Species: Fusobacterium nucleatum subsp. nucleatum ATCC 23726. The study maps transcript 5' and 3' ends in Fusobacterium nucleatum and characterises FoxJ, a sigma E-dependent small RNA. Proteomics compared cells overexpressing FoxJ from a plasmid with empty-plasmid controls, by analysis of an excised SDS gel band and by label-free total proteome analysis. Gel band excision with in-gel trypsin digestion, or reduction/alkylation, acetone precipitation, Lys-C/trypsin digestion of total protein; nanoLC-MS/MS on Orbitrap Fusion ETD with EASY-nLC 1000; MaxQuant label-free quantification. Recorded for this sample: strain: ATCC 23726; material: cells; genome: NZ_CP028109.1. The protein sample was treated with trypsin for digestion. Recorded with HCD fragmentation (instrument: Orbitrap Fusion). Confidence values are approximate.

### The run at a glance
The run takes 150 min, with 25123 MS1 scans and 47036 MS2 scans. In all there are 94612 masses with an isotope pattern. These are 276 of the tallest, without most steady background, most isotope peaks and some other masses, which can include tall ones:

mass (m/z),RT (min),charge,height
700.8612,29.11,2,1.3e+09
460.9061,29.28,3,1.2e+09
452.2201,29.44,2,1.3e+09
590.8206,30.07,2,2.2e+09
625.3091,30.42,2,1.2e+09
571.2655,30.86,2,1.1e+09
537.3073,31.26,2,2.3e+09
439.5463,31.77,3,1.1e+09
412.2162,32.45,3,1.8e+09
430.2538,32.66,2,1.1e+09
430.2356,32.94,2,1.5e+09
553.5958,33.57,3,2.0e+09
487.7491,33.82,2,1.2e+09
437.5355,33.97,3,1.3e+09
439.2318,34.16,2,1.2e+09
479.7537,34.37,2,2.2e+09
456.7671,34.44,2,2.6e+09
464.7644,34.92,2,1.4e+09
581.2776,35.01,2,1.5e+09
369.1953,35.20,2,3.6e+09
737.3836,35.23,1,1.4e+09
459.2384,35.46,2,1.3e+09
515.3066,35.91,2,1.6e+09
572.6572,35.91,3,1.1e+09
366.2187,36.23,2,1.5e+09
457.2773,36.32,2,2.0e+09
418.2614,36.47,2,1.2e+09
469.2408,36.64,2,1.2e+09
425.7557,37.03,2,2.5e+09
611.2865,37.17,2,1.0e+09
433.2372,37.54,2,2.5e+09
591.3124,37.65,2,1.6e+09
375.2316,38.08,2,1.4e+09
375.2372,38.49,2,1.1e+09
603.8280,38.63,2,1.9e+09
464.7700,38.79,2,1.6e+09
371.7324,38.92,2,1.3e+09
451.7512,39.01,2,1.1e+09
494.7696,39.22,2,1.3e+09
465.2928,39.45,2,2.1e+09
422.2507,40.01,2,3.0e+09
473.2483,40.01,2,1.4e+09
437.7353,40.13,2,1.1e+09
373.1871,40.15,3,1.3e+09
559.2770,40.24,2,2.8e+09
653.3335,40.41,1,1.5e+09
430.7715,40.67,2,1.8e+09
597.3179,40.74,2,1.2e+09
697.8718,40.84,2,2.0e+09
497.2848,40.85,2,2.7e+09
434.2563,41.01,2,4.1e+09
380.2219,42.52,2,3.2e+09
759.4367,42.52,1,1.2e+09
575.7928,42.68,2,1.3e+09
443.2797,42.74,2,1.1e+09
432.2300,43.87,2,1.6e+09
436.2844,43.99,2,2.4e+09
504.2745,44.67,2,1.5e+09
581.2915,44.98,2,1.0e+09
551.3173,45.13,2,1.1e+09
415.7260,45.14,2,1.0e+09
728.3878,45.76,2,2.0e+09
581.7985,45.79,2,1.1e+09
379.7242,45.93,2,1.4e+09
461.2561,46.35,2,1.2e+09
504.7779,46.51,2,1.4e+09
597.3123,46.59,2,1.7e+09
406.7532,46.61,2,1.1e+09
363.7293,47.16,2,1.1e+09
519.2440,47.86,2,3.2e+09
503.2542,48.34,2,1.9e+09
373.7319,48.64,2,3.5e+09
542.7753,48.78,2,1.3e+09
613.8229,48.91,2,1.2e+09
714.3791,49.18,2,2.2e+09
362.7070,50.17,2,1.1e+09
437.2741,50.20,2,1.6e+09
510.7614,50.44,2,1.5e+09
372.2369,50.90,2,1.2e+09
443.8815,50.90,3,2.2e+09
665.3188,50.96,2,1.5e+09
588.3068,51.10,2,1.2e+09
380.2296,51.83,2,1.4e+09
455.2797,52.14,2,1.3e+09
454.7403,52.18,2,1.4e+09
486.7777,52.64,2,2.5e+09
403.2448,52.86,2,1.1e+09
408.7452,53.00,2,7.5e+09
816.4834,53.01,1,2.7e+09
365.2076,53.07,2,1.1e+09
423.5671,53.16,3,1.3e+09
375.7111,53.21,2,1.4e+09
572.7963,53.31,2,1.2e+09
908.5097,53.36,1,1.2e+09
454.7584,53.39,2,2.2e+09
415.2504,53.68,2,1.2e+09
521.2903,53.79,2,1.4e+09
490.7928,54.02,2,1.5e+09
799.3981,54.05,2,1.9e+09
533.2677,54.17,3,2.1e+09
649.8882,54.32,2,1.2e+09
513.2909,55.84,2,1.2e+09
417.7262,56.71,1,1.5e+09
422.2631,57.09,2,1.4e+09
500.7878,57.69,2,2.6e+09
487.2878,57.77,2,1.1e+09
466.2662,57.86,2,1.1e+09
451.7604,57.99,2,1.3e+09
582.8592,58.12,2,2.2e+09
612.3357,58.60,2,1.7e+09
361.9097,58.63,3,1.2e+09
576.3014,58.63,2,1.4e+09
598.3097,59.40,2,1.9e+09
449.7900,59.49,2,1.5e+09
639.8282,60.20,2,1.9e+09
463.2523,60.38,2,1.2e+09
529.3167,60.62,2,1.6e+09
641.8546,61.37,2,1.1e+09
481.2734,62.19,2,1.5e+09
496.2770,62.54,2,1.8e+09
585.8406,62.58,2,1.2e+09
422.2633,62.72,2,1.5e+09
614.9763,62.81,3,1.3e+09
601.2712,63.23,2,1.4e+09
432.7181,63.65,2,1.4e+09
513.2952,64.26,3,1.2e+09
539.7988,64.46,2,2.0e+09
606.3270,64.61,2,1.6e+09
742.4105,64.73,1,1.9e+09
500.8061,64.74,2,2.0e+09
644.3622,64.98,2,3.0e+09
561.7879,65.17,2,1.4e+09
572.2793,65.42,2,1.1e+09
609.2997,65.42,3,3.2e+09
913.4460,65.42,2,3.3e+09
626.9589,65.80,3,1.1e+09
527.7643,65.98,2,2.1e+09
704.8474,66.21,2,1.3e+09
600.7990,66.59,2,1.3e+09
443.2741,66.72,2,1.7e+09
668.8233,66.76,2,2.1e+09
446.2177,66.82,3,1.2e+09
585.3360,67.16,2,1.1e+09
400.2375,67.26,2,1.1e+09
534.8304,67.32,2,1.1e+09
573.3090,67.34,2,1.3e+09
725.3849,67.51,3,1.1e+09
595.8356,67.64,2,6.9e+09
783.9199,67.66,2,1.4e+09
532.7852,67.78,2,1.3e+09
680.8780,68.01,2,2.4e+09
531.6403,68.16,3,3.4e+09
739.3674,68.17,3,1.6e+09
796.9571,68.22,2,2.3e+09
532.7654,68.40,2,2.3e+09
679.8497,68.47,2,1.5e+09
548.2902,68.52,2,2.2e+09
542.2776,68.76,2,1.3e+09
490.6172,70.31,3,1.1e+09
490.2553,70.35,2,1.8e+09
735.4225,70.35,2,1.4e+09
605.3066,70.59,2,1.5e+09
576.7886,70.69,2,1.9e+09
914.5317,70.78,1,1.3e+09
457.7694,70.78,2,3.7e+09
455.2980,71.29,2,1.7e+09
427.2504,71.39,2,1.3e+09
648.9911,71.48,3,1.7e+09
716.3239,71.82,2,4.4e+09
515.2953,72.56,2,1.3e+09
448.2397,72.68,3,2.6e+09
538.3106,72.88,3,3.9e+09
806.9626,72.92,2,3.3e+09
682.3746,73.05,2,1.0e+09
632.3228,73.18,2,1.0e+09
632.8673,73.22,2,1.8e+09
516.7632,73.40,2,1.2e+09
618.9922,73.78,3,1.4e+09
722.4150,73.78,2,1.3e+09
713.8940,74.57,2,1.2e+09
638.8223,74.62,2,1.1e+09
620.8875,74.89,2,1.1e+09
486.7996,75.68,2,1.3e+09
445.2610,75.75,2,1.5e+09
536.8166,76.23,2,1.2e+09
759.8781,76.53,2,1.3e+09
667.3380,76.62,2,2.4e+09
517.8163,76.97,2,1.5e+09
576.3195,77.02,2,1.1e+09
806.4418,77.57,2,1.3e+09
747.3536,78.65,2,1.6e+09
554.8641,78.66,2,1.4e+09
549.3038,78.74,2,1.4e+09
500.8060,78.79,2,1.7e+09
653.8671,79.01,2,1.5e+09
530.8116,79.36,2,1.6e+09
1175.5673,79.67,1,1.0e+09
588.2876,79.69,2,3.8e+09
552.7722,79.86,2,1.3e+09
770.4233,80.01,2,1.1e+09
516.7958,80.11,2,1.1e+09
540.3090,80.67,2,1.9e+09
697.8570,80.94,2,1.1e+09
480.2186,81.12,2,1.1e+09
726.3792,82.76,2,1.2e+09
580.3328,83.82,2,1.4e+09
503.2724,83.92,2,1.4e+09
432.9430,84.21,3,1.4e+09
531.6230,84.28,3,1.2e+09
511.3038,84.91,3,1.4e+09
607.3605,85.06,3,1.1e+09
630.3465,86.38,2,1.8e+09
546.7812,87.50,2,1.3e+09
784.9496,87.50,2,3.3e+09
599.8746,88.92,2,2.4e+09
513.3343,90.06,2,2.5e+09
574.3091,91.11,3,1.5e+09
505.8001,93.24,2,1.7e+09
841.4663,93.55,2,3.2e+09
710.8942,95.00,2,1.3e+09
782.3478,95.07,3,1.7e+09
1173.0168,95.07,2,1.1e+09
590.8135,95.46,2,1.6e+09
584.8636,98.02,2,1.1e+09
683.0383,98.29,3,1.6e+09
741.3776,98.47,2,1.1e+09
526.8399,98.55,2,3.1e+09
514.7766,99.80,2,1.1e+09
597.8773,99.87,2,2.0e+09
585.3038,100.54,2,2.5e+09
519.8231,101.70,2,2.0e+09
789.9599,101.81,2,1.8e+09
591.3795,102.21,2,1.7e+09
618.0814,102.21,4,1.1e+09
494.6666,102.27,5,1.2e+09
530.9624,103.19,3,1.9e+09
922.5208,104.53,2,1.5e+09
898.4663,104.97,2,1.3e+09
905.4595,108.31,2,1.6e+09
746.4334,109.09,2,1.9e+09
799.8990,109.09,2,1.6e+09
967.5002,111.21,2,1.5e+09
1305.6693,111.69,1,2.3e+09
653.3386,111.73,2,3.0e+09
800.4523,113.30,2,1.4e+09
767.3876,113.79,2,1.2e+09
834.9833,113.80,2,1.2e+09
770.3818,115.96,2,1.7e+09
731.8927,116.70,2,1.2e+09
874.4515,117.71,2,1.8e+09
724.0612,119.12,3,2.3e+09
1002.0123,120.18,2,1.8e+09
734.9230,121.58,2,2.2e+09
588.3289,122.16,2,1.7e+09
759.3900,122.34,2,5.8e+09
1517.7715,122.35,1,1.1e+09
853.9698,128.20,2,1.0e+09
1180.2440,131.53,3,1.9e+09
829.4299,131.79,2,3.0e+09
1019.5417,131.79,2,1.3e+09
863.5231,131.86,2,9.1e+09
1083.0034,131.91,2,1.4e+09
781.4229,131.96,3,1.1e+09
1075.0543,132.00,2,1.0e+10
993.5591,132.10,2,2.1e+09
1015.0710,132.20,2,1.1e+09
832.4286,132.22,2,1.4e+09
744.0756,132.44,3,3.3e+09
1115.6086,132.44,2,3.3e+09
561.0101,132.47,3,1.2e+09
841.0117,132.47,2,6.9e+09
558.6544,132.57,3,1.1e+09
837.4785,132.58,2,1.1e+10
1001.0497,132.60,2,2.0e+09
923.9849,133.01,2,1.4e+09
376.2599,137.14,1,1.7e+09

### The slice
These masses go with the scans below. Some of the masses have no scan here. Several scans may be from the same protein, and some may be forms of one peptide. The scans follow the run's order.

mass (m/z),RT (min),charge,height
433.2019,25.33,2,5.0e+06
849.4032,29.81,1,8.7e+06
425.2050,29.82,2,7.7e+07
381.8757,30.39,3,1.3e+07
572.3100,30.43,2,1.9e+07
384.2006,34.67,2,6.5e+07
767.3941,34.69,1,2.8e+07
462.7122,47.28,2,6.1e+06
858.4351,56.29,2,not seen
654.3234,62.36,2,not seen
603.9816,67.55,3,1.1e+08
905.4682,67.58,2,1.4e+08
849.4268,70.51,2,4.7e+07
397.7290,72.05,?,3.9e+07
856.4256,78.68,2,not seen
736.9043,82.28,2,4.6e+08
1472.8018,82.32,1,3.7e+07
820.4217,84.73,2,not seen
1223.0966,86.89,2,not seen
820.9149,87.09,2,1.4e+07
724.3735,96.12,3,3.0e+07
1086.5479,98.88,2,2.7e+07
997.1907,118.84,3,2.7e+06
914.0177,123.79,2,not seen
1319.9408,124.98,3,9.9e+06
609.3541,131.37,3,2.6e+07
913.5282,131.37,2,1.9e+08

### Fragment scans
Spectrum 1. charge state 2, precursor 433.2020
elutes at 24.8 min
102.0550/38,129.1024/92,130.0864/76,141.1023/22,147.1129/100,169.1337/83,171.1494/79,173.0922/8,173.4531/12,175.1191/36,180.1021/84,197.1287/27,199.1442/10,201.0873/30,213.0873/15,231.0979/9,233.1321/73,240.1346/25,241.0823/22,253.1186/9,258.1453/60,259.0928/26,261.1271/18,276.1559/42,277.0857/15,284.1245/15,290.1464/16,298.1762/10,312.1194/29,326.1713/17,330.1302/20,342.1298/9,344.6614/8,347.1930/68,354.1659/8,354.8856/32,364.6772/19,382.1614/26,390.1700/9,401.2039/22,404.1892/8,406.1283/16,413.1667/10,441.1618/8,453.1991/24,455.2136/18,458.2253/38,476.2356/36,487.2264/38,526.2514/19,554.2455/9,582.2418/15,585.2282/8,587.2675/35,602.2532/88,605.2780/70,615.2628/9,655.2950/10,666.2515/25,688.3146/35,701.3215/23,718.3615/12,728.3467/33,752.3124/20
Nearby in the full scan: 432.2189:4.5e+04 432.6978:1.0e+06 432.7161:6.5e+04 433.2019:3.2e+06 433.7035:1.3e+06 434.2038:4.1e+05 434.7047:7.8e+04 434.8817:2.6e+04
Matched peaks: 147.1129 is y1, 276.1559 is y2, 347.1930 is y3, 476.2356 is y4, 605.2780 is y5, 718.3615 is y6, 261.1271 is b2, 390.1700 is b3, 129.1024 is y1-H2O, 130.0864 is y1-NH3, 258.1453 is y2-H2O, 458.2253 is y4-H2O, 587.2675 is y5-H2O, 197.1287 is b2-CH4SO, 326.1713 is b3-CH4SO, 455.2136 is b4-CH4SO, 526.2514 is b5-CH4SO, 655.2950 is b6-CH4SO, 233.1321 is a2, 401.2039 is precursor-CH4SO 2+, 312.1194 is int EEA-H2O, 330.1302 is int EEA, 102.0550 is E immonium
Peptide call: M(ox)IEEAEK
Match confidence: 0.80
Alternatives: LM(ox)EEAEK (0.15)
The fragments do not clearly separate these candidates.
Protein: cysteine synthase (cysK, D5RBE8), if the peptide is right

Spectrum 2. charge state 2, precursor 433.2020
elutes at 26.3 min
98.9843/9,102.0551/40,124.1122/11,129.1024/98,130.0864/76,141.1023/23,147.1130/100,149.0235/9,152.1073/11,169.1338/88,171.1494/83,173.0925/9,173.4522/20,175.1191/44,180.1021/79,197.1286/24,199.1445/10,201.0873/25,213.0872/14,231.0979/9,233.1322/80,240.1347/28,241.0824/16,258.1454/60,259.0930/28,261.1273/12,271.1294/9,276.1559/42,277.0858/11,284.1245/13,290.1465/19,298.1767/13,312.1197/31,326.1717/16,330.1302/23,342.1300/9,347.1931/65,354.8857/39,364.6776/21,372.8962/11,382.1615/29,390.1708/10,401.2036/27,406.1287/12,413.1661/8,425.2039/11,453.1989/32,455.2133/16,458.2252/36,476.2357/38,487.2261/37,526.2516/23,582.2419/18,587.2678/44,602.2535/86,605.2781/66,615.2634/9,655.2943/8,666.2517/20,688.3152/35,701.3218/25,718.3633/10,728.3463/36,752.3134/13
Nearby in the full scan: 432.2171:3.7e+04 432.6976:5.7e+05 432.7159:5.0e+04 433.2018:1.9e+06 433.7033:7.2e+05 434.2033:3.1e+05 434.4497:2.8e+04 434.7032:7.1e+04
Matched peaks: 147.1130 is y1, 276.1559 is y2, 347.1931 is y3, 476.2357 is y4, 605.2781 is y5, 718.3633 is y6, 261.1273 is b2, 390.1708 is b3, 129.1024 is y1-H2O, 130.0864 is y1-NH3, 258.1454 is y2-H2O, 458.2252 is y4-H2O, 587.2678 is y5-H2O, 197.1286 is b2-CH4SO, 326.1717 is b3-CH4SO, 455.2133 is b4-CH4SO, 526.2516 is b5-CH4SO, 655.2943 is b6-CH4SO, 233.1322 is a2, 401.2036 is precursor-CH4SO 2+, 312.1197 is int EEA-H2O, 330.1302 is int EEA, 102.0551 is E immonium
Peptide call: M(ox)IEEAEK
Match confidence: 0.70
Alternatives: LM(ox)EEAEK (0.30)
The fragments do not clearly separate these candidates.
Protein: cysteine synthase (cysK, D5RBE8), if the peptide is right

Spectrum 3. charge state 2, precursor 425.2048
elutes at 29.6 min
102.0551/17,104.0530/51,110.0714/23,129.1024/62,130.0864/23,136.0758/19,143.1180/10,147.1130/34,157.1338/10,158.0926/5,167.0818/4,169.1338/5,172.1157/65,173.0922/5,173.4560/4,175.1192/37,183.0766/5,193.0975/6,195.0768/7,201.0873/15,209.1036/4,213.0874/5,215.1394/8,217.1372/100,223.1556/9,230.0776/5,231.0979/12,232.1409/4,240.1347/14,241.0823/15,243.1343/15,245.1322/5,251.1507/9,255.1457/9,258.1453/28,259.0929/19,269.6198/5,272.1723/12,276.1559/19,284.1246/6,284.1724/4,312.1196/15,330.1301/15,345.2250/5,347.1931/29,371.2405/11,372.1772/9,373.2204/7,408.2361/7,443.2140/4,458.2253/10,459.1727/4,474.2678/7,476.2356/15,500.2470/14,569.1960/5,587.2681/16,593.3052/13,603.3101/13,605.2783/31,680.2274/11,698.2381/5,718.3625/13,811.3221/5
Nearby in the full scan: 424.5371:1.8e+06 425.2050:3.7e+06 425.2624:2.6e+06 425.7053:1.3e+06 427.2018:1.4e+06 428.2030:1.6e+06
Matched peaks: 147.1130 is y1, 276.1559 is y2, 347.1931 is y3, 476.2356 is y4, 605.2783 is y5, 718.3625 is y6, 245.1322 is b2, 129.1024 is y1-H2O, 130.0864 is y1-NH3, 258.1453 is y2-H2O, 458.2253 is y4-H2O, 587.2681 is y5-H2O, 217.1372 is a2, 312.1196 is int EEA-H2O, 330.1301 is int EEA, 372.1772 is int IEE, 443.2140 is int IEEA, 459.1727 is int EEAE, 102.0551 is E immonium, 104.0530 is M immonium
Peptide call: MIEEAEK
Match confidence: 0.98
Protein: cysteine synthase (cysK, D5RBE8)

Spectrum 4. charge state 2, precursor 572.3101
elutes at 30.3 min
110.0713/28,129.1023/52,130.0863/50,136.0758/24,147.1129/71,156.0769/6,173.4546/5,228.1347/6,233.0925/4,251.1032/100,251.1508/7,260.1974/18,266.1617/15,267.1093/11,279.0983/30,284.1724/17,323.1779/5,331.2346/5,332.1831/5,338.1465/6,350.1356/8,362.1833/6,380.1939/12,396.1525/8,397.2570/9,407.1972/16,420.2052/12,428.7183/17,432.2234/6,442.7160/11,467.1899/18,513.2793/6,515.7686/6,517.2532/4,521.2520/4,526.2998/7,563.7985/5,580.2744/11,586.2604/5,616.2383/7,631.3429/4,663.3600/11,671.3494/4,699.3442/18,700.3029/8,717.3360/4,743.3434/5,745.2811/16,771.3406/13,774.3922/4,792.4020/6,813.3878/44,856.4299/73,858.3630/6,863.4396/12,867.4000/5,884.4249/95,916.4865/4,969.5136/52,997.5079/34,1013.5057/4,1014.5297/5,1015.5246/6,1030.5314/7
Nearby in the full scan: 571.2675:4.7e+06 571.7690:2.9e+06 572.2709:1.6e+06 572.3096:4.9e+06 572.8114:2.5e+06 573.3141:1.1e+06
Matched peaks: 147.1129 is y1, 260.1974 is y2, 331.2346 is y3, 631.3429 is y6, 916.4865 is y8, 1030.5314 is y9, 515.7686 is y9 2+, 228.1347 is b2, 513.2793 is b4, 699.3442 is b6, 813.3878 is b7, 407.1972 is b7 2+, 884.4249 is b8, 442.7160 is b8 2+, 997.5079 is b9, 129.1023 is y1-H2O, 130.0863 is y1-NH3, 1013.5057 is y9-NH3, 867.4000 is b8-NH3, 671.3494 is a6, 856.4299 is a8, 969.5136 is a9, 563.7985 is precursor-NH3 2+
Peptide call: INERGENALK
Match confidence: 0.99
Protein: ABC transporter, substrate-binding protein, family 5 (HMPREF0397_0924, D5RCI9)

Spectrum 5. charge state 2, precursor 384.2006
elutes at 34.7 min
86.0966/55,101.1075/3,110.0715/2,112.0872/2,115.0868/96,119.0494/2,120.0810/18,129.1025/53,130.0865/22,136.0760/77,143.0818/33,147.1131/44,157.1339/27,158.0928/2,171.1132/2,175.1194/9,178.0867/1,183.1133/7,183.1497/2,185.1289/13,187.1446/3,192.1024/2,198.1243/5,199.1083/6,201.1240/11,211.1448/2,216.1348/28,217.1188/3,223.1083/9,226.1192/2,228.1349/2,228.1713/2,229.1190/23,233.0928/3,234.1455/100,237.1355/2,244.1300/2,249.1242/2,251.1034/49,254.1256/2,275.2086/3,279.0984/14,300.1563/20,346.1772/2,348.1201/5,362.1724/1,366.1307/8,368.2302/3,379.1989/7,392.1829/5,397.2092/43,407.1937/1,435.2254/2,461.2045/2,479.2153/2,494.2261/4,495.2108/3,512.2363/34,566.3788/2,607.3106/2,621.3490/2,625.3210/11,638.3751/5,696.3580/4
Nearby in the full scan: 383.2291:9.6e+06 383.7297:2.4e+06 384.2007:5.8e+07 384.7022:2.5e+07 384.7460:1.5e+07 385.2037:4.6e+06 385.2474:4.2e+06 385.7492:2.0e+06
Matched peaks: 147.1131 is y1, 234.1455 is y2, 397.2092 is y3, 512.2363 is y4, 625.3210 is y5, 696.3580 is y6, 143.0818 is b2, 129.1025 is y1-H2O, 130.0865 is y1-NH3, 216.1348 is y2-H2O, 217.1188 is y2-NH3, 379.1989 is y3-H2O, 494.2261 is y4-H2O, 495.2108 is y4-NH3, 607.3106 is y5-H2O, 115.0868 is a2, 228.1713 is a3, 157.1339 is int AL-CO, 185.1289 is int AL, 201.1240 is int LD-CO, 223.1083 is int YS-CO, 229.1190 is int LD, 233.0928 is int YS-H2O, 251.1034 is int YS, 279.0984 is int DY, 300.1563 is int ALD, 348.1201 is int DYS-H2O, 366.1307 is int DYS, 392.1829 is int LDY, 479.2153 is int LDYS, 86.0966 is L/I immonium, 101.1075 is K immonium, 136.0760 is Y immonium
Peptide call: AALDYSK
Match confidence: 0.99
Protein: cysteine synthase (cysK, D5RBE8)

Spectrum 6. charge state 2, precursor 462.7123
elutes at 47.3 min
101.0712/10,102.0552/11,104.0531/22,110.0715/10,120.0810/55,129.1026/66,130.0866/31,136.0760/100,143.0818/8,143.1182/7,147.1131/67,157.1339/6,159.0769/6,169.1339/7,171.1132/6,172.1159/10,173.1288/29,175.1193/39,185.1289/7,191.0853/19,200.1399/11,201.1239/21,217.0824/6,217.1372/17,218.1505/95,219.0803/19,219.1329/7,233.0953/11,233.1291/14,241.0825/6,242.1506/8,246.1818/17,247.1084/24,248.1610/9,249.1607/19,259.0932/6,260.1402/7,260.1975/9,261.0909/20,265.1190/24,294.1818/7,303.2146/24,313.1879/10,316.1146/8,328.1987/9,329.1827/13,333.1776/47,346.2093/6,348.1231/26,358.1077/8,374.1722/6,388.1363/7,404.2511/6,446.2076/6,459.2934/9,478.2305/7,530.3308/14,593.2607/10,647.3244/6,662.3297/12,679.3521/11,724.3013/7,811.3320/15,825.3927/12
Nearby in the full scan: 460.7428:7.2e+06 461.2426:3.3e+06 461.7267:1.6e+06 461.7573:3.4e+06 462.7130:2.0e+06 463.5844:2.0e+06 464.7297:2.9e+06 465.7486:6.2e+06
Matched peaks: 147.1131 is y1, 218.1505 is y2, 333.1776 is y3, 593.2607 is y5, 724.3013 is y6, 811.3320 is y7, 201.1239 is b2, 129.1026 is y1-H2O, 130.0866 is y1-NH3, 200.1399 is y2-H2O, 446.2076 is y4-H2O, 173.1288 is a2, 348.1231 is int SME, 102.0552 is E immonium, 104.0531 is M immonium
Peptide call: ISMEMDAK
Match confidence: 0.99
Protein: Lipoprotein (HMPREF0397_0888, D5RCF3)

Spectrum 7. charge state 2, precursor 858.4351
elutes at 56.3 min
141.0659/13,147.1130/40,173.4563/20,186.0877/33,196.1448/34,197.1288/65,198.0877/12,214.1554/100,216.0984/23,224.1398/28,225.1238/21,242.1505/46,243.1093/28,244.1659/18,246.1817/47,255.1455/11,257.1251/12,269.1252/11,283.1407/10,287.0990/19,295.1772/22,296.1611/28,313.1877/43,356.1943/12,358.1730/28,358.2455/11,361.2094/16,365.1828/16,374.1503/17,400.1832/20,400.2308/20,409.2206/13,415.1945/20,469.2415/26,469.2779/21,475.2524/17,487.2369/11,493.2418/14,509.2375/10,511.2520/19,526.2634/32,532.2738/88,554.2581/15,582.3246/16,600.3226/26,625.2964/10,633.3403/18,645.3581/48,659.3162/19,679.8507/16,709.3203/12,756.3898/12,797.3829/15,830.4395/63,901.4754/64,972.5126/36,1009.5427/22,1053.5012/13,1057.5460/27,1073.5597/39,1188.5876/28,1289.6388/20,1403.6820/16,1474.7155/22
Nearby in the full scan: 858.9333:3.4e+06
Matched peaks: 147.1130 is y1, 246.1817 is y2, 361.2094 is y3, 475.2524 is y4, 532.2738 is y5, 645.3581 is y6, 830.4395 is y8, 901.4754 is y9, 972.5126 is y10, 1073.5597 is y11, 1188.5876 is y12, 1289.6388 is y13, 1403.6820 is y14, 1474.7155 is y15, 242.1505 is b2, 313.1877 is b3, 756.3898 is y7-NH3, 224.1398 is b2-H2O, 225.1238 is b2-NH3, 295.1772 is b3-H2O, 296.1611 is b3-NH3, 409.2206 is b4-H2O, 511.2520 is b5-NH3, 625.2964 is b6-H2O, 797.3829 is b8-H2O, 1053.5012 is b11-H2O, 214.1554 is a2, 186.0877 is int AN, 198.0877 is int NT-H2O, 216.0984 is int NT, 257.1251 is int AGQ, 287.0990 is int GND, 356.1943 is int GQIG, 400.1832 is int IGND
Peptide call: QLANTN(deam)TAAGQIGNDVK
Match confidence: 0.99
Protein: Lipoprotein (HMPREF0397_0888, D5RCF3)

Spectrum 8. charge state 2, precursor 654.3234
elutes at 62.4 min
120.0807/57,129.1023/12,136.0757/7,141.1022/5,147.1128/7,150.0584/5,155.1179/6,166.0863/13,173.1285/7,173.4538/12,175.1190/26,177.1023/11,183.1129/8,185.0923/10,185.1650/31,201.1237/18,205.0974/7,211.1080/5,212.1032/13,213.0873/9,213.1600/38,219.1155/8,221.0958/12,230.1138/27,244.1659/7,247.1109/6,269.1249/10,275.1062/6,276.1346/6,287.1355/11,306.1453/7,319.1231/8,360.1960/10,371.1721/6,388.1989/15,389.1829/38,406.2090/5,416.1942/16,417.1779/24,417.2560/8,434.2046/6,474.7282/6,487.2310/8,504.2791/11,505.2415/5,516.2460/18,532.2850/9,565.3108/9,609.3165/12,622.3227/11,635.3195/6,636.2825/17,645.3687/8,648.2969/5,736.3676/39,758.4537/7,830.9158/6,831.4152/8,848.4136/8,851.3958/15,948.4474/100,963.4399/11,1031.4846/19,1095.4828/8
Matched peaks: 175.1190 is y1, 504.2791 is y4, 635.3195 is y5, 736.3676 is y6, 851.3958 is y7, 948.4474 is y8, 474.7282 is y8 2+, 1095.4828 is y9, 213.1600 is b2, 360.1960 is b3, 287.1355 is y2-NH3, 1031.4846 is y9-CH4SO, 185.1650 is a2, 622.3227 is precursor-CH4SO 2+
Peptide call: IVM(ox)PDTMSIER
Match confidence: 0.99
Protein: cysteine synthase (cysK, D5RBE8)

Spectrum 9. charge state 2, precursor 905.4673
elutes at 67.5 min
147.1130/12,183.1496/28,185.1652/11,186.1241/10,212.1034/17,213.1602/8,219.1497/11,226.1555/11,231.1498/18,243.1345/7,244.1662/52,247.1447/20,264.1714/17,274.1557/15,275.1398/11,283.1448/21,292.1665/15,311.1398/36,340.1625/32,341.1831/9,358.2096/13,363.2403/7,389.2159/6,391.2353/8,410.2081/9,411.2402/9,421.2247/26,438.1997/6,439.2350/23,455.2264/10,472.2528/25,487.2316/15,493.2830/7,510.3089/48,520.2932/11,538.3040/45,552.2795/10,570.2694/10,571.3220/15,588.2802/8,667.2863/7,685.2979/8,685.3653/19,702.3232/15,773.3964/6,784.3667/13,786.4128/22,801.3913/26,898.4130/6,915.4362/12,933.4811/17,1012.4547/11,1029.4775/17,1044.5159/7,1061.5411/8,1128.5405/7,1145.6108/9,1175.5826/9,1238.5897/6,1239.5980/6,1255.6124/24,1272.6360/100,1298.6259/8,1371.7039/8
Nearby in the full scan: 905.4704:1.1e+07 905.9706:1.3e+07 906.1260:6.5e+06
Matched peaks: 147.1130 is y1, 244.1662 is y2, 358.2096 is y3, 472.2528 is y4, 571.3220 is y5, 685.3653 is y6, 786.4128 is y7, 933.4811 is y8, 1061.5411 is y9, 1175.5826 is y10, 1272.6360 is y11, 1371.7039 is y12, 292.1665 is b2, 439.2350 is b3, 538.3040 is b4, 226.1555 is y2-H2O, 341.1831 is y3-NH3, 455.2264 is y4-NH3, 1044.5159 is y9-NH3, 1255.6124 is y11-NH3, 274.1557 is b2-H2O, 275.1398 is b2-NH3, 421.2247 is b3-H2O, 520.2932 is b4-H2O, 264.1714 is a2, 411.2402 is a3, 510.3089 is a4, 212.1034 is int PN, 219.1497 is int FV-CO, 247.1447 is int FV, 283.1448 is int YF-CO, 311.1398 is int YF, 340.1625 is int PNQ, 410.2081 is int YFV, 487.2316 is int PNQF, 588.2802 is int PNQFT, 702.3232 is int PNQFTN
Peptide call: KYFVPNQFTNVNNPK
Match confidence: 0.99
Protein: cysteine synthase (cysK, D5RBE8)

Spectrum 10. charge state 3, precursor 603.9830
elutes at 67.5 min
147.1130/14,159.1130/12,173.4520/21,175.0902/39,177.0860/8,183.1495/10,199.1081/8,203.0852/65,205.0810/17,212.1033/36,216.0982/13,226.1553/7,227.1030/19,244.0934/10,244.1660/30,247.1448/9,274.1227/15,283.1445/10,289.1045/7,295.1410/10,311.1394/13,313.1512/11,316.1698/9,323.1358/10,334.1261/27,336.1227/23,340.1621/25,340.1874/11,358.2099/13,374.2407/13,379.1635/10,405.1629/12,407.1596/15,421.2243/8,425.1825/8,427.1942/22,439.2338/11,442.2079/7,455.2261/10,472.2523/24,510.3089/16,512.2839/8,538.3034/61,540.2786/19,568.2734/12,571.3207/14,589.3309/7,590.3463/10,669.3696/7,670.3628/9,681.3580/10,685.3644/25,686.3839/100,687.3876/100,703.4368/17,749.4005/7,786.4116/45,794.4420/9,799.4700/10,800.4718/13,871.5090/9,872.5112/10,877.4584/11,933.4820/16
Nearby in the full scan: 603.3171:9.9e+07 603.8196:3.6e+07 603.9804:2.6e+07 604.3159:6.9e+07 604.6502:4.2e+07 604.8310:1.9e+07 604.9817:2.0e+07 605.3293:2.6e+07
The same neutral mass as scan 9, in a different charge state and at about the same time. The peaks in common include that scan's y1, y2, y3, y4, y5, y6, y7 and y8.
Matched peaks: 147.1130 is y1, 244.1660 is y2, 358.2099 is y3, 472.2523 is y4, 571.3207 is y5, 685.3644 is y6, 786.4116 is y7, 933.4820 is y8, 439.2338 is b3, 538.3034 is b4, 749.4005 is b6, 877.4584 is b7, 226.1553 is y2-H2O, 455.2261 is y4-NH3, 421.2243 is b3-H2O, 510.3089 is a4, 340.1621 is int PNQ, 442.2079 is int NVNN
Peptide call: KYFVPNQFTNVNNPK
Match confidence: 0.99
Protein: cysteine synthase (cysK, D5RBE8)

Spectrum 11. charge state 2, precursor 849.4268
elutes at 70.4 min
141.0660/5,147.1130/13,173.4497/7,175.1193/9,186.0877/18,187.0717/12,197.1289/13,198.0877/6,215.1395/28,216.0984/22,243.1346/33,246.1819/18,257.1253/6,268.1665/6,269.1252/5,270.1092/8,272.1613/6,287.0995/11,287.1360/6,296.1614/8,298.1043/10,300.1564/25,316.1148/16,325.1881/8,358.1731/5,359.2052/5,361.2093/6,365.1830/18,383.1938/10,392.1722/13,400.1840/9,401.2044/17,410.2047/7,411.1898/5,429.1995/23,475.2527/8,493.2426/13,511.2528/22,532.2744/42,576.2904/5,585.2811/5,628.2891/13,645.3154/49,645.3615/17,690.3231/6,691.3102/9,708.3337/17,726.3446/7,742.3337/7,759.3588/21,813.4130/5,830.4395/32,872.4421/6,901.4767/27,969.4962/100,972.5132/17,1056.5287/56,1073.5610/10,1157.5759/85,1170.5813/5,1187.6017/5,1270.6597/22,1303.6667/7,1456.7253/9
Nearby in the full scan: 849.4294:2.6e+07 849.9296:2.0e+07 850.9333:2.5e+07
Relative to scan 7, the neutral mass is about 18.02 Da lighter. The peaks in common include that scan's y3, y4, y5, y6, y8, y9, y10 and y11.
Matched peaks: 147.1130 is y1, 246.1819 is y2, 361.2093 is y3, 475.2527 is y4, 532.2744 is y5, 645.3615 is y6, 830.4395 is y8, 901.4767 is y9, 972.5132 is y10, 1073.5610 is y11, 1187.6017 is y12, 296.1614 is b3, 410.2047 is b4, 511.2528 is b5, 726.3446 is b7, 813.4130 is y8-NH3, 1056.5287 is y11-NH3, 1170.5813 is y12-NH3, 493.2426 is b5-H2O, 708.3337 is b7-H2O, 197.1289 is a2, 268.1665 is a3, 257.1253 is int AGQ, 269.1252 is int ANT-H2O, 287.0995 is int GND, 287.1360 is int ANT, 358.1731 is int NTAA, 400.1840 is int IGND
Peptide call: (pyro)-QLANTNTAAGQIGNDVK
Match confidence: 0.99
Protein: Lipoprotein (HMPREF0397_0888, D5RCF3)
Probably co-isolated: LEGEITSPINPGVGC(cam)R (2+), giving 175.1193 is y1, 243.1346 is b2, 300.1564 is b3, 392.1722 is y3, 429.1995 is b4, 645.3154 is y6, 759.3588 is y7, 872.4421 is y8, 969.4962 is y9, 1157.5759 is y11, 1270.6597 is y12, 1456.7253 is y14

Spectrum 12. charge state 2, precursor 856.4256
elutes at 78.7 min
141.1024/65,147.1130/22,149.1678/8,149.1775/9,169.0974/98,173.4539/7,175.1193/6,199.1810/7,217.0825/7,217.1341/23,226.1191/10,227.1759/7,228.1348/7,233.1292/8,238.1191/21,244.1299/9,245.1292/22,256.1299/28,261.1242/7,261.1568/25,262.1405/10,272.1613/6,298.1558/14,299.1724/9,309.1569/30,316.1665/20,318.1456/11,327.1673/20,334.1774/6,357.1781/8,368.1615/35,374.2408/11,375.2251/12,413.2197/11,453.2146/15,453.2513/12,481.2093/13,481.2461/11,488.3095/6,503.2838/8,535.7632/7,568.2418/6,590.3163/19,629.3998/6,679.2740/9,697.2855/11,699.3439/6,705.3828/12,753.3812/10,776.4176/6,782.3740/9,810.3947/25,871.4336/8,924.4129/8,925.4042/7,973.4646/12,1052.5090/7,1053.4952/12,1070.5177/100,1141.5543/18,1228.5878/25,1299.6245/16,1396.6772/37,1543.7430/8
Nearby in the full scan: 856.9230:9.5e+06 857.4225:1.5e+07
Matched peaks: 147.1130 is y1, 261.1568 is y2, 374.2408 is y3, 503.2838 is y4, 590.3163 is y5, 753.3812 is y6, 810.3947 is y7, 973.4646 is y8, 1070.5177 is y9, 535.7632 is y9 2+, 1141.5543 is y10, 1228.5878 is y11, 1299.6245 is y12, 1396.6772 is y13, 1543.7430 is y14, 169.0974 is b2, 316.1665 is b3, 413.2197 is b4, 244.1299 is y2-NH3, 1052.5090 is y9-H2O, 1053.4952 is y9-NH3, 298.1558 is b3-H2O, 141.1024 is a2, 217.0825 is int SE, 217.1341 is int PF-CO, 228.1348 is int LN, 233.1292 is int PY-CO, 238.1191 is int PAS-H2O, 245.1292 is int PF, 256.1299 is int PAS, 261.1242 is int PY, 318.1456 is int PYG, 327.1673 is int PASA, 357.1781 is int ELN, 481.2093 is int PYGY, 568.2418 is int PYGYS, 697.2855 is int PYGYSE
Peptide call: APFPASAPYGYSELNK
Match confidence: 0.90
Protein: ABC transporter, substrate-binding protein, family 5 (HMPREF0397_0924, D5RCI9)

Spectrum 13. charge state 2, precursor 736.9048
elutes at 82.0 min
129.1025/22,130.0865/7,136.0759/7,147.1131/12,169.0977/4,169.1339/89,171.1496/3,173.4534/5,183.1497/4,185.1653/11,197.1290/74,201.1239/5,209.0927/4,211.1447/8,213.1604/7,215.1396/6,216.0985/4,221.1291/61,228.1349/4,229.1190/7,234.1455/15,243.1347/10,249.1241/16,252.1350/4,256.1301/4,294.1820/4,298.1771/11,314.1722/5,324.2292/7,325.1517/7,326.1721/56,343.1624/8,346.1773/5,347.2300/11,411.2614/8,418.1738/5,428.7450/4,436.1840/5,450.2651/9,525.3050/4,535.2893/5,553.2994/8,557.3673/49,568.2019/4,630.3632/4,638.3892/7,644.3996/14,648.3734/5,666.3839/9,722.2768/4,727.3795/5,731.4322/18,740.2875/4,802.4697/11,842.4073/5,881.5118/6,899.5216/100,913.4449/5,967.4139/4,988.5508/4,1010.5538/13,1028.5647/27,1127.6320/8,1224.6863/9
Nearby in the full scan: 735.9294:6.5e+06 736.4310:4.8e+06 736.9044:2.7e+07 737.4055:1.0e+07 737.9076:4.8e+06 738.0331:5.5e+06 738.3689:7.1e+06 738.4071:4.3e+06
Matched peaks: 147.1131 is y1, 234.1455 is y2, 347.2300 is y3, 557.3673 is y5, 644.3996 is y6, 731.4322 is y7, 802.4697 is y8, 899.5216 is y9, 450.2651 is y9 2+, 1028.5647 is y10, 1127.6320 is y11, 1224.6863 is y12, 249.1241 is b2, 346.1773 is b3, 129.1025 is y1-H2O, 130.0865 is y1-NH3, 881.5118 is y9-H2O, 1010.5538 is y10-H2O, 221.1291 is a2, 169.0977 is int PA, 169.1339 is int PV-CO, 183.1497 is int PL-CO, 197.1290 is int PV, 201.1239 is int LS, 211.1447 is int PL, 229.1190 is int VE, 256.1301 is int PAS, 298.1771 is int SPL, 324.2292 is int PLL, 326.1721 is int PVE, 343.1624 is int PASS, 411.2614 is int SPLL, 553.2994 is int PASSPL
Peptide call: TFPVEPASSPLLSK
Match confidence: 0.99
Protein: cysteine synthase (cysK, D5RBE8)

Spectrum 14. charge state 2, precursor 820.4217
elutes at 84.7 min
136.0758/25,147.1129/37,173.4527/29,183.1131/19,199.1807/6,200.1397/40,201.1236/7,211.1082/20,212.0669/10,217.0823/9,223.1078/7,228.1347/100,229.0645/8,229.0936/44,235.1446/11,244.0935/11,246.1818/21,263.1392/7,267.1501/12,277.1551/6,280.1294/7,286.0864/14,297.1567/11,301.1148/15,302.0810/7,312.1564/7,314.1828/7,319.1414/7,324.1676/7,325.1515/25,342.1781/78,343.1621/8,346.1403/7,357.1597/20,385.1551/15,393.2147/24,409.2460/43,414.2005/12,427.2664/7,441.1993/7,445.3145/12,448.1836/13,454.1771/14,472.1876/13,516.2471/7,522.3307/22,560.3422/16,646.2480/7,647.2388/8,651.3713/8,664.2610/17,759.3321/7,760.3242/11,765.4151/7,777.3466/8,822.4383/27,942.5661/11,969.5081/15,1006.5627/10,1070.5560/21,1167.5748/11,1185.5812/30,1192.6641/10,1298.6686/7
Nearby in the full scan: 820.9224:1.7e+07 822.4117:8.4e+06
Matched peaks: 147.1129 is y1, 246.1818 is y2, 409.2460 is y3, 522.3307 is y4, 651.3713 is y5, 765.4151 is y6, 822.4383 is y7, 969.5081 is y8, 1070.5560 is y9, 1185.5812 is y10, 1298.6686 is y11, 228.1347 is b2, 342.1781 is b3, 1167.5748 is y10-H2O, 211.1082 is b2-NH3, 324.1676 is b3-H2O, 325.1515 is b3-NH3, 200.1397 is a2, 314.1828 is a3, 217.0823 is int DT, 229.0936 is int NN, 235.1446 is int YV-CO, 244.0935 is int NE, 263.1392 is int YV, 277.1551 is int IY, 301.1148 is int GNE, 319.1414 is int FGN, 343.1621 is int NID, 414.2005 is int GNEI, 448.1836 is int FGNE, 136.0758 is Y immonium
Peptide call: INNIDTFGNEIYVK
Match confidence: 0.99
Protein: cysteine synthase (cysK, D5RBE8)

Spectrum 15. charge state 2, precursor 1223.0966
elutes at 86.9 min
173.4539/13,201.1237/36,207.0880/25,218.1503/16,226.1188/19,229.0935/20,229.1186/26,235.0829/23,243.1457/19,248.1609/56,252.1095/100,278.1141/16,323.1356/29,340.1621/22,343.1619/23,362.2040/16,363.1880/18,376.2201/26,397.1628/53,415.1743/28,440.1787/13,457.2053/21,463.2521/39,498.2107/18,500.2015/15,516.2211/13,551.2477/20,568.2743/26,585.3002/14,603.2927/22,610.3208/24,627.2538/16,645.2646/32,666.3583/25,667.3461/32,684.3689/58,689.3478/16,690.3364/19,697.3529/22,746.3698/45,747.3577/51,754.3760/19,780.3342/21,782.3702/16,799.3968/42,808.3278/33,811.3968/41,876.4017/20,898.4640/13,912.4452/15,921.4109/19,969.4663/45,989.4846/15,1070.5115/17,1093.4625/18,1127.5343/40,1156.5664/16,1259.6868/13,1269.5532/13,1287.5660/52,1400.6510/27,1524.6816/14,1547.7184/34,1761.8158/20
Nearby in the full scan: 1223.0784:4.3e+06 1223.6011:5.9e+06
Matched peaks: 218.1503 is y2, 376.2201 is y4, 463.2521 is y5, 610.3208 is y6, 697.3529 is y7, 754.3760 is y8, 811.3968 is y9, 912.4452 is y10, 969.4663 is y11, 1070.5115 is y12, 1127.5343 is y13, 1287.5660 is y14, 1400.6510 is y15, 1547.7184 is y16, 1761.8158 is y18, 229.1186 is b2, 343.1619 is b3, 457.2053 is b4, 585.3002 is b5, 684.3689 is b6, 799.3968 is b7, 898.4640 is b8, 1269.5532 is y14-H2O, 1156.5664 is y23-H2O 2+, 440.1787 is b4-NH3, 568.2743 is b5-NH3, 666.3583 is b6-H2O, 667.3461 is b6-NH3, 782.3702 is b7-NH3, 201.1237 is a2, 229.0935 is int NN, 243.1457 is int NK
Peptide call: DLNNKVDVFIC(cam)GTGTGGSFSGTAK
Match confidence: 0.99
Protein: cysteine synthase (cysK, D5RBE8)

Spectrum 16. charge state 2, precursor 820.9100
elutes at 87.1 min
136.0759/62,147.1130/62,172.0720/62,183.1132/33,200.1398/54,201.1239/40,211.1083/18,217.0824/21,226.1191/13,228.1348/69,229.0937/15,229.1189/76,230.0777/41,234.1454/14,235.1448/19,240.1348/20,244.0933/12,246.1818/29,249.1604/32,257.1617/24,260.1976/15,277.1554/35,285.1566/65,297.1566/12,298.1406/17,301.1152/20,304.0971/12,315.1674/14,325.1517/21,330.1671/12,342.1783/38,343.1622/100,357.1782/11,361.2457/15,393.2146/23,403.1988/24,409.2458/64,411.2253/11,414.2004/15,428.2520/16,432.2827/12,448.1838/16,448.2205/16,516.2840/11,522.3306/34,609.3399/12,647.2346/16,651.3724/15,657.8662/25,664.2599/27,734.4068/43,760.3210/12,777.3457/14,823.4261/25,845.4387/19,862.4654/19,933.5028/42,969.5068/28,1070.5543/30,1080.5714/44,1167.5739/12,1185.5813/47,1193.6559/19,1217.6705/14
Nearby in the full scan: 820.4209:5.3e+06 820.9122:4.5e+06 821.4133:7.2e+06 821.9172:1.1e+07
Compared with scan 14, this peptide measures about 0.98 Da heavier. Shared peaks include scan 14's y1, y2, y3, y4, y5, y8, y9 and y10. Moved by the same mass: that scan's b3 to 343.1622.
Matched peaks: 147.1130 is y1, 246.1818 is y2, 409.2458 is y3, 522.3306 is y4, 651.3724 is y5, 969.5068 is y8, 1070.5543 is y9, 1185.5813 is y10, 228.1348 is b2, 343.1622 is b3, 1167.5739 is y10-H2O, 211.1083 is b2-NH3, 325.1517 is b3-H2O, 200.1398 is a2, 315.1674 is a3, 301.1152 is int GNE, 330.1671 is int IDT, 357.1782 is int NEI, 414.2004 is int GNEI, 448.1838 is int FGNE, 136.0759 is Y immonium
Peptide call: INN(deam)IDTFGNEIYVK
Match confidence: 0.70
Alternatives: IN(deam)NIDTFGNEIYVK (0.20); INNIDTFGNEIYVK picked at isotope +1 (0.05)
Protein: cysteine synthase (cysK, D5RBE8)

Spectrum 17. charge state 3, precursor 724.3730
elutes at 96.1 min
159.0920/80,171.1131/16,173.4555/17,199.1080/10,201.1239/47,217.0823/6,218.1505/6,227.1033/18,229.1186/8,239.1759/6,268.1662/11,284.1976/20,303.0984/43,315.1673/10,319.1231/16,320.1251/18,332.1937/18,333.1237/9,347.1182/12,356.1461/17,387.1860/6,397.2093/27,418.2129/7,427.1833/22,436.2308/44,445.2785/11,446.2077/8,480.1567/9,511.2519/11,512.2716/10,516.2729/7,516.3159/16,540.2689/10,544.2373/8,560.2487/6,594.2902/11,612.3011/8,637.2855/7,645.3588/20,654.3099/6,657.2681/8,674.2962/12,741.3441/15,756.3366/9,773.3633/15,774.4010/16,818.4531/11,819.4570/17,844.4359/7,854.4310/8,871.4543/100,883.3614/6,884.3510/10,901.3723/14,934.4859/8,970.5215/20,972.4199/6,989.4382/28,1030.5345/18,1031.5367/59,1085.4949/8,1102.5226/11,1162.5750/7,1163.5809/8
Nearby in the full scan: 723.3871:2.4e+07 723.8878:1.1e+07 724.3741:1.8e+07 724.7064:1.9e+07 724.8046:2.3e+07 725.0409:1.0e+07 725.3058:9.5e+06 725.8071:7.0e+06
Matched peaks: 218.1505 is y2, 332.1937 is y3, 445.2785 is y4, 516.3159 is y5, 645.3588 is y6, 774.4010 is y7, 871.4543 is y8, 436.2308 is y8 2+, 970.5215 is y9, 333.1237 is b3, 446.2077 is b4, 560.2487 is b5, 674.2962 is b6, 773.3633 is b7, 989.4382 is b9, 1102.5226 is b10, 201.1239 is y2-NH3, 315.1673 is y3-NH3, 854.4310 is y8-NH3, 657.2681 is b6-NH3, 756.3366 is b7-NH3, 972.4199 is b9-NH3, 1085.4949 is b10-NH3, 418.2129 is a4, 199.1080 is int PE-CO, 217.0823 is int TD, 227.1033 is int PE, 229.1186 is int DI, 356.1461 is int PEE, 427.1833 is int PEEA, 540.2689 is int PEEAL, 654.3099 is int PEEALN
Peptide call: MSNINNVTDIVVPEEALNAK
Match confidence: 0.99
Protein: Lipoprotein (HMPREF0397_0888, D5RCF3)

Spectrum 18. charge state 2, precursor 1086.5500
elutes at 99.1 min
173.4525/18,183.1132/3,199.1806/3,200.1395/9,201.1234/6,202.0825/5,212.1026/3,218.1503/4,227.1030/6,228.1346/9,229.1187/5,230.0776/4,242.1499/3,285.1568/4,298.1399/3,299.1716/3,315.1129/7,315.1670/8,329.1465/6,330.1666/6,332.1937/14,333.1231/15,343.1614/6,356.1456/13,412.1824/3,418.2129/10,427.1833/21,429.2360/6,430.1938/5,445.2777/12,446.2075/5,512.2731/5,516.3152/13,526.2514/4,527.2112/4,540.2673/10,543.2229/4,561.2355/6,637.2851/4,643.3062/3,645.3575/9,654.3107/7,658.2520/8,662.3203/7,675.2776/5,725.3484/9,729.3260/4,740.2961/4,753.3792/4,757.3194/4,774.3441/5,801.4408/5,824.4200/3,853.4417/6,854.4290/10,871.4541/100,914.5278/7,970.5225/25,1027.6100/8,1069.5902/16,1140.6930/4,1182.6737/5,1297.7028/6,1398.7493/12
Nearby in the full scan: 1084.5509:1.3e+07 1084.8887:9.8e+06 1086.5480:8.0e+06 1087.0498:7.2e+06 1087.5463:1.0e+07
Compared with scan 17, this peptide measures about 0.99 Da heavier. Recurring here: scan 17's b4, y2, y3, y4, y5, y6, y8 and y9. Moved by the same mass: that scan's b5 to 561.2355, b6 to 675.2776, b7 to 774.3441.
Matched peaks: 218.1503 is y2, 332.1937 is y3, 445.2777 is y4, 516.3152 is y5, 645.3575 is y6, 871.4541 is y8, 970.5225 is y9, 1069.5902 is y10, 1182.6737 is y11, 1297.7028 is y12, 1398.7493 is y13, 333.1231 is b3, 446.2075 is b4, 561.2355 is b5, 675.2776 is b6, 774.3441 is b7, 200.1395 is y2-H2O, 201.1234 is y2-NH3, 315.1670 is y3-NH3, 853.4417 is y8-H2O, 854.4290 is y8-NH3, 315.1129 is b3-H2O, 543.2229 is b5-H2O, 658.2520 is b6-NH3, 757.3194 is b7-NH3, 418.2129 is a4, 202.0825 is int SN, 227.1030 is int PE, 228.1346 is int NI, 229.1187 is int IN(deam), 230.0776 is int N(deam)N, 299.1716 is int ALN, 329.1465 is int N(deam)NV, 330.1666 is int TDI, 343.1614 is int NIN(deam), 356.1456 is int PEE, 427.1833 is int PEEA, 429.2360 is int VTDI, 430.1938 is int SNIN(deam), 540.2673 is int PEEAL, 654.3107 is int PEEALN
Peptide call: MSNIN(deam)NVTDIVVPEEALNAK
Match confidence: 0.98
Protein: Lipoprotein (HMPREF0397_0888, D5RCF3)

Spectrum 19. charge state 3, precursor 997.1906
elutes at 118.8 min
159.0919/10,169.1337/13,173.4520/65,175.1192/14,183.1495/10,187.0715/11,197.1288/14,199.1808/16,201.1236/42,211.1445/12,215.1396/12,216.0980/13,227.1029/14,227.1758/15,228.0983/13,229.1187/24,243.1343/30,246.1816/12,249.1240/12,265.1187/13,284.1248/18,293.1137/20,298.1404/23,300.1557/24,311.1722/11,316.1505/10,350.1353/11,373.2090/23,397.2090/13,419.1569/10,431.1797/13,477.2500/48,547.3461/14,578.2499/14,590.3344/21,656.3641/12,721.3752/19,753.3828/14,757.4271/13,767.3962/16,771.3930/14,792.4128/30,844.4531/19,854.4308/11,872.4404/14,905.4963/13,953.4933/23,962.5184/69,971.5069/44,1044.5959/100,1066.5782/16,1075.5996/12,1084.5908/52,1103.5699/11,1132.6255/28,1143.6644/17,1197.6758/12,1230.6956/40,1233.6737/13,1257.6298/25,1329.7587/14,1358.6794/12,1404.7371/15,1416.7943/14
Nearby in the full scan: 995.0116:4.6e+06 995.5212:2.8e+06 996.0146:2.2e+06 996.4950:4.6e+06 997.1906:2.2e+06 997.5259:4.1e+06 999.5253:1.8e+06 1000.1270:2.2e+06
Matched peaks: 246.1816 is y2, 477.2500 is y4, 590.3344 is y5, 721.3752 is y6, 792.4128 is y7, 905.4963 is y8, 962.5184 is y9, 1075.5996 is y10, 1132.6255 is y11, 1233.6737 is y12, 1404.7371 is y14, 953.4933 is y19 2+, 187.0715 is b2, 300.1557 is b3, 656.3641 is b6, 771.3930 is b7, 872.4404 is b8, 971.5069 is b9, 1084.5908 is b10, 1197.6758 is b11, 753.3828 is b7-H2O, 854.4308 is b8-H2O, 1066.5782 is b10-H2O, 298.1404 is int DTV-H2O, 316.1505 is int DTV
Peptide call: EGLIDKDTVIIEATSGNTGIGLAMIC(cam)AVK
Match confidence: 0.99
Protein: cysteine synthase (cysK, D5RBE8)

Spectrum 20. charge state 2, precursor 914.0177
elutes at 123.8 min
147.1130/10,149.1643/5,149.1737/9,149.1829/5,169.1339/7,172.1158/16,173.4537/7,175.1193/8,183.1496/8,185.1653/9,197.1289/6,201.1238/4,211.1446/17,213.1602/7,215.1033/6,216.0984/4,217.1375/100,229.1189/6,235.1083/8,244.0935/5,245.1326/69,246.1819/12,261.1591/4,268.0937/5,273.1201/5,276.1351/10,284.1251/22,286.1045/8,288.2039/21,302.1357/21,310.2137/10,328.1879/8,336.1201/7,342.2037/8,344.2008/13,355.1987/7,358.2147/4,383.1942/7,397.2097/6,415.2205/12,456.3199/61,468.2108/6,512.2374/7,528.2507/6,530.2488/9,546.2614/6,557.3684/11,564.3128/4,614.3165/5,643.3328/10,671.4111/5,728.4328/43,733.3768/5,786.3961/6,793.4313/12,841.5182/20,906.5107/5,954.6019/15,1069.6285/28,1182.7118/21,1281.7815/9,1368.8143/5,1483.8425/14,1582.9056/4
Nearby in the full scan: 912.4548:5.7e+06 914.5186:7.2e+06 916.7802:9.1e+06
Matched peaks: 147.1130 is y1, 246.1819 is y2, 456.3199 is y4, 557.3684 is y5, 671.4111 is y6, 728.4328 is y7, 841.5182 is y8, 954.6019 is y9, 1069.6285 is y10, 1182.7118 is y11, 1281.7815 is y12, 1368.8143 is y13, 1483.8425 is y14, 1582.9056 is y15, 245.1326 is b2, 344.2008 is b3, 546.2614 is b5, 528.2507 is b5-H2O, 217.1375 is a2, 183.1496 is int PL-CO, 185.1653 is int LV-CO, 201.1238 is int ID-CO, 211.1446 is int PL, 213.1602 is int LV, 215.1033 is int VN(deam), 216.0984 is int NT, 229.1189 is int ID, 273.1201 is int GNT, 284.1251 is int VN(deam)S-H2O, 302.1357 is int VN(deam)S, 310.2137 is int PLV, 328.1879 is int LVN(deam), 342.2037 is int IDL, 415.2205 is int LVN(deam)S
Peptide call: MLVN(deam)SVIDLIGNTPLVK
Match confidence: 0.99
Protein: cysteine synthase (cysK, D5RBE8)

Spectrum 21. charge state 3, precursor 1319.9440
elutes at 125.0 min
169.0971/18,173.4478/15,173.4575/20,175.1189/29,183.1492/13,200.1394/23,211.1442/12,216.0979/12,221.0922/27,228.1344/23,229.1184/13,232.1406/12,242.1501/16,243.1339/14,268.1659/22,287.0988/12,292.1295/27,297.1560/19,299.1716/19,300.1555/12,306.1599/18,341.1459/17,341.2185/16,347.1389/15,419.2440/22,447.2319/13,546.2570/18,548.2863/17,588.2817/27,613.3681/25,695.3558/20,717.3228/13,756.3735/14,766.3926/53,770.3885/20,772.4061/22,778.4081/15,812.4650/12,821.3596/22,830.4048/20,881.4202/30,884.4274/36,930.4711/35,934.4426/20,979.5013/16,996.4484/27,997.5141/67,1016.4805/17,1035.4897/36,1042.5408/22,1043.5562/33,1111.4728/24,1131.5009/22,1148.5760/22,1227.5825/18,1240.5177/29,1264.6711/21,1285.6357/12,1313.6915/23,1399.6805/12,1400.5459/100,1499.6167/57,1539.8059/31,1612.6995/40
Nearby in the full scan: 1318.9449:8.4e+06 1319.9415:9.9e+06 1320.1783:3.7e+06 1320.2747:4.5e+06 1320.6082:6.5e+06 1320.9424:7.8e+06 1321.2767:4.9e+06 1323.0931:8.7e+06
Matched peaks: none
Peptide call: unidentified

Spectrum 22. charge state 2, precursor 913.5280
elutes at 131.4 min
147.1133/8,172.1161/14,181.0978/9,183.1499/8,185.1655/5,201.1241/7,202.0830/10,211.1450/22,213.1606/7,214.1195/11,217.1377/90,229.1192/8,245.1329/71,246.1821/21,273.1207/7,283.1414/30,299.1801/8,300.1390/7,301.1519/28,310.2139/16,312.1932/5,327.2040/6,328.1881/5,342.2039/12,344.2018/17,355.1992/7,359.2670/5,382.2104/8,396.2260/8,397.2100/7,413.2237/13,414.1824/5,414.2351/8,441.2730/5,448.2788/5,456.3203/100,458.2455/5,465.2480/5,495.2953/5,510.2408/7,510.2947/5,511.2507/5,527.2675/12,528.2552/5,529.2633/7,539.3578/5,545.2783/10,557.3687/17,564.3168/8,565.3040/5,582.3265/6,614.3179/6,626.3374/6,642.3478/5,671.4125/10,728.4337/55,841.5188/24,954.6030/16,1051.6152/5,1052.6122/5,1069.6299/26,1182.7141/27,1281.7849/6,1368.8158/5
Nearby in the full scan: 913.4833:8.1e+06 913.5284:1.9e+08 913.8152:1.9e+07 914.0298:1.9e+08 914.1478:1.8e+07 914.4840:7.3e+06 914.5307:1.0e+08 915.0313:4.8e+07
Relative to scan 20, this peptide measures about 0.98 Da lighter. Shared peaks include that scan's y6, y7, y8, y9, y10, y11, y12 and y13. Shifted by that mass: that scan's b5 to 545.2783.
Matched peaks: 147.1133 is y1, 246.1821 is y2, 359.2670 is y3, 456.3203 is y4, 557.3687 is y5, 671.4125 is y6, 728.4337 is y7, 841.5188 is y8, 954.6030 is y9, 1069.6299 is y10, 1182.7141 is y11, 1281.7849 is y12, 1368.8158 is y13, 245.1329 is b2, 344.2018 is b3, 458.2455 is b4, 545.2783 is b5, 539.3578 is y5-H2O, 1051.6152 is y10-H2O, 1052.6122 is y10-NH3, 527.2675 is b5-H2O, 528.2552 is b5-NH3, 626.3374 is b6-H2O, 217.1377 is a2, 183.1499 is int PL-CO, 185.1655 is int LV-CO, 201.1241 is int ID-CO, 202.0830 is int NS, 211.1450 is int PL, 213.1606 is int LV, 214.1195 is int VN, 229.1192 is int ID, 273.1207 is int GNT, 283.1414 is int VNS-H2O, 301.1519 is int VNS, 310.2139 is int PLV, 312.1932 is int TPL, 327.2040 is int LVN, 328.1881 is int VID, 342.2039 is int IDL, 414.2351 is int LVNS, 441.2730 is int VIDL
Peptide call: MLVNSVIDLIGNTPLVK
Match confidence: 0.99
Protein: cysteine synthase (cysK, D5RBE8)

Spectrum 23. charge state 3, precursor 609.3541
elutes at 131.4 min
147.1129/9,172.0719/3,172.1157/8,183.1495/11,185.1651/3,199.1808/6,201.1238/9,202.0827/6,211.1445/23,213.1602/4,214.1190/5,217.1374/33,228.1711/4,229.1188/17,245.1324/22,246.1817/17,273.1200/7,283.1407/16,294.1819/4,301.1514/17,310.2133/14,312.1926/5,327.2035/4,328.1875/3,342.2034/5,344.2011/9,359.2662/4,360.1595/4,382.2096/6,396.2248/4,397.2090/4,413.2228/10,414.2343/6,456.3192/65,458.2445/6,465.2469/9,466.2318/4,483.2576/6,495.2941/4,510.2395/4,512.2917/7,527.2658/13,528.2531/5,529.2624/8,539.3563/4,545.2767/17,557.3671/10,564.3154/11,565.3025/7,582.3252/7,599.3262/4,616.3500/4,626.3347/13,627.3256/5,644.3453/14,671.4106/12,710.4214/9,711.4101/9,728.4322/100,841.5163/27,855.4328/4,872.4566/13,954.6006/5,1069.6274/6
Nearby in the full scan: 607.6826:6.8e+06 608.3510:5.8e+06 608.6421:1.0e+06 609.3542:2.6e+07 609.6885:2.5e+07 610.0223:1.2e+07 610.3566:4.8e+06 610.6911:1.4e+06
Same neutral mass as scan 22, at another charge and at about the same time. Shared peaks include that scan's y3, y4, y5, y6, y7, y8, y9 and y10.
Matched peaks: 147.1129 is y1, 246.1817 is y2, 359.2662 is y3, 456.3192 is y4, 557.3671 is y5, 671.4106 is y6, 728.4322 is y7, 841.5163 is y8, 954.6006 is y9, 1069.6274 is y10, 245.1324 is b2, 344.2011 is b3, 458.2445 is b4, 545.2767 is b5, 644.3453 is b6, 872.4566 is b8, 228.1711 is y2-H2O, 539.3563 is y5-H2O, 327.2035 is y6-H2O 2+, 710.4214 is y7-H2O, 711.4101 is y7-NH3, 527.2658 is b5-H2O, 528.2531 is b5-NH3, 626.3347 is b6-H2O, 855.4328 is b8-NH3, 217.1374 is a2, 616.3500 is a6, 172.0719 is int GN, 183.1495 is int PL-CO, 185.1651 is int LV-CO, 201.1238 is int ID-CO, 202.0827 is int NS, 211.1445 is int PL, 213.1602 is int LV, 214.1190 is int VN, 229.1188 is int ID, 273.1200 is int GNT, 283.1407 is int VNS-H2O, 294.1819 is int TPL-H2O, 301.1514 is int VNS, 310.2133 is int PLV, 312.1926 is int TPL, 328.1875 is int VID, 342.2034 is int IDL, 414.2343 is int LVNS
Peptide call: MLVNSVIDLIGNTPLVK
Match confidence: 0.99
Protein: cysteine synthase (cysK, D5RBE8)

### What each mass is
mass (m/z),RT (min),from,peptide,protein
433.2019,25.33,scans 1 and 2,M(ox)IEEAEK (uncertain),"cysK, if the peptide is right"
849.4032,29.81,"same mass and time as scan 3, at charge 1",MIEEAEK,cysK
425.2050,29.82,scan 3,MIEEAEK,cysK
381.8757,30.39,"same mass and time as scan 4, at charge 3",INERGENALK,"ABC transporter, substrate-binding protein, family 5 (D5RCI9)"
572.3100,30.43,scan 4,INERGENALK,"ABC transporter, substrate-binding protein, family 5 (D5RCI9)"
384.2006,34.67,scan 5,AALDYSK,cysK
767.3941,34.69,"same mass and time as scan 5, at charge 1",AALDYSK,cysK
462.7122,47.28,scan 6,ISMEMDAK,Lipoprotein (D5RCF3)
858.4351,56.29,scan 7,QLANTN(deam)TAAGQIGNDVK,Lipoprotein (D5RCF3)
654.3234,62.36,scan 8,IVM(ox)PDTMSIER,cysK
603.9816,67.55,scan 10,KYFVPNQFTNVNNPK,cysK
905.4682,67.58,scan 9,KYFVPNQFTNVNNPK,cysK
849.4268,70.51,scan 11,(pyro)-QLANTNTAAGQIGNDVK,Lipoprotein (D5RCF3)
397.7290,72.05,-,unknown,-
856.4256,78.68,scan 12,APFPASAPYGYSELNK,"ABC transporter, substrate-binding protein, family 5 (D5RCI9)"
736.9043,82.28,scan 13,TFPVEPASSPLLSK,cysK
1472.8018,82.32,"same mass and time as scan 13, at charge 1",TFPVEPASSPLLSK,cysK
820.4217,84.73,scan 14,INNIDTFGNEIYVK,cysK
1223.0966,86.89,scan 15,DLNNKVDVFIC(cam)GTGTGGSFSGTAK,cysK
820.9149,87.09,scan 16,INN(deam)IDTFGNEIYVK (modification uncertain),cysK
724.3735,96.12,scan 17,MSNINNVTDIVVPEEALNAK,Lipoprotein (D5RCF3)
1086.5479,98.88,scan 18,MSNIN(deam)NVTDIVVPEEALNAK,Lipoprotein (D5RCF3)
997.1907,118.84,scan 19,EGLIDKDTVIIEATSGNTGIGLAMIC(cam)AVK,cysK
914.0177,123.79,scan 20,MLVN(deam)SVIDLIGNTPLVK,cysK
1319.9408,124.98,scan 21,unknown,-
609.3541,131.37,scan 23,MLVNSVIDLIGNTPLVK,cysK
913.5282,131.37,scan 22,MLVNSVIDLIGNTPLVK,cysK

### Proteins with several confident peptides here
- Scans 3, 5, 8, 9, 10, 13, 14, 15, 16, 19, 20, 22 and 23: 9 peptides of cysteine synthase (cysK, D5RBE8). These scans cover residues 1-31, 49-84, 90-100, 136-150, 163-186, 197-210 and 273-279 of its 306 residues. Scans 1 and 2 may belong here too.
- Scans 4 and 12: 2 peptides of ABC transporter, substrate-binding protein, family 5 (HMPREF0397_0924, D5RCI9). These scans cover residues 147-156 and 331-346 of its 538 residues.
- Scans 6, 7, 11, 17 and 18: 3 peptides of Lipoprotein (HMPREF0397_0888, D5RCF3). These scans cover residues 175-191 and 224-251 of its 256 residues.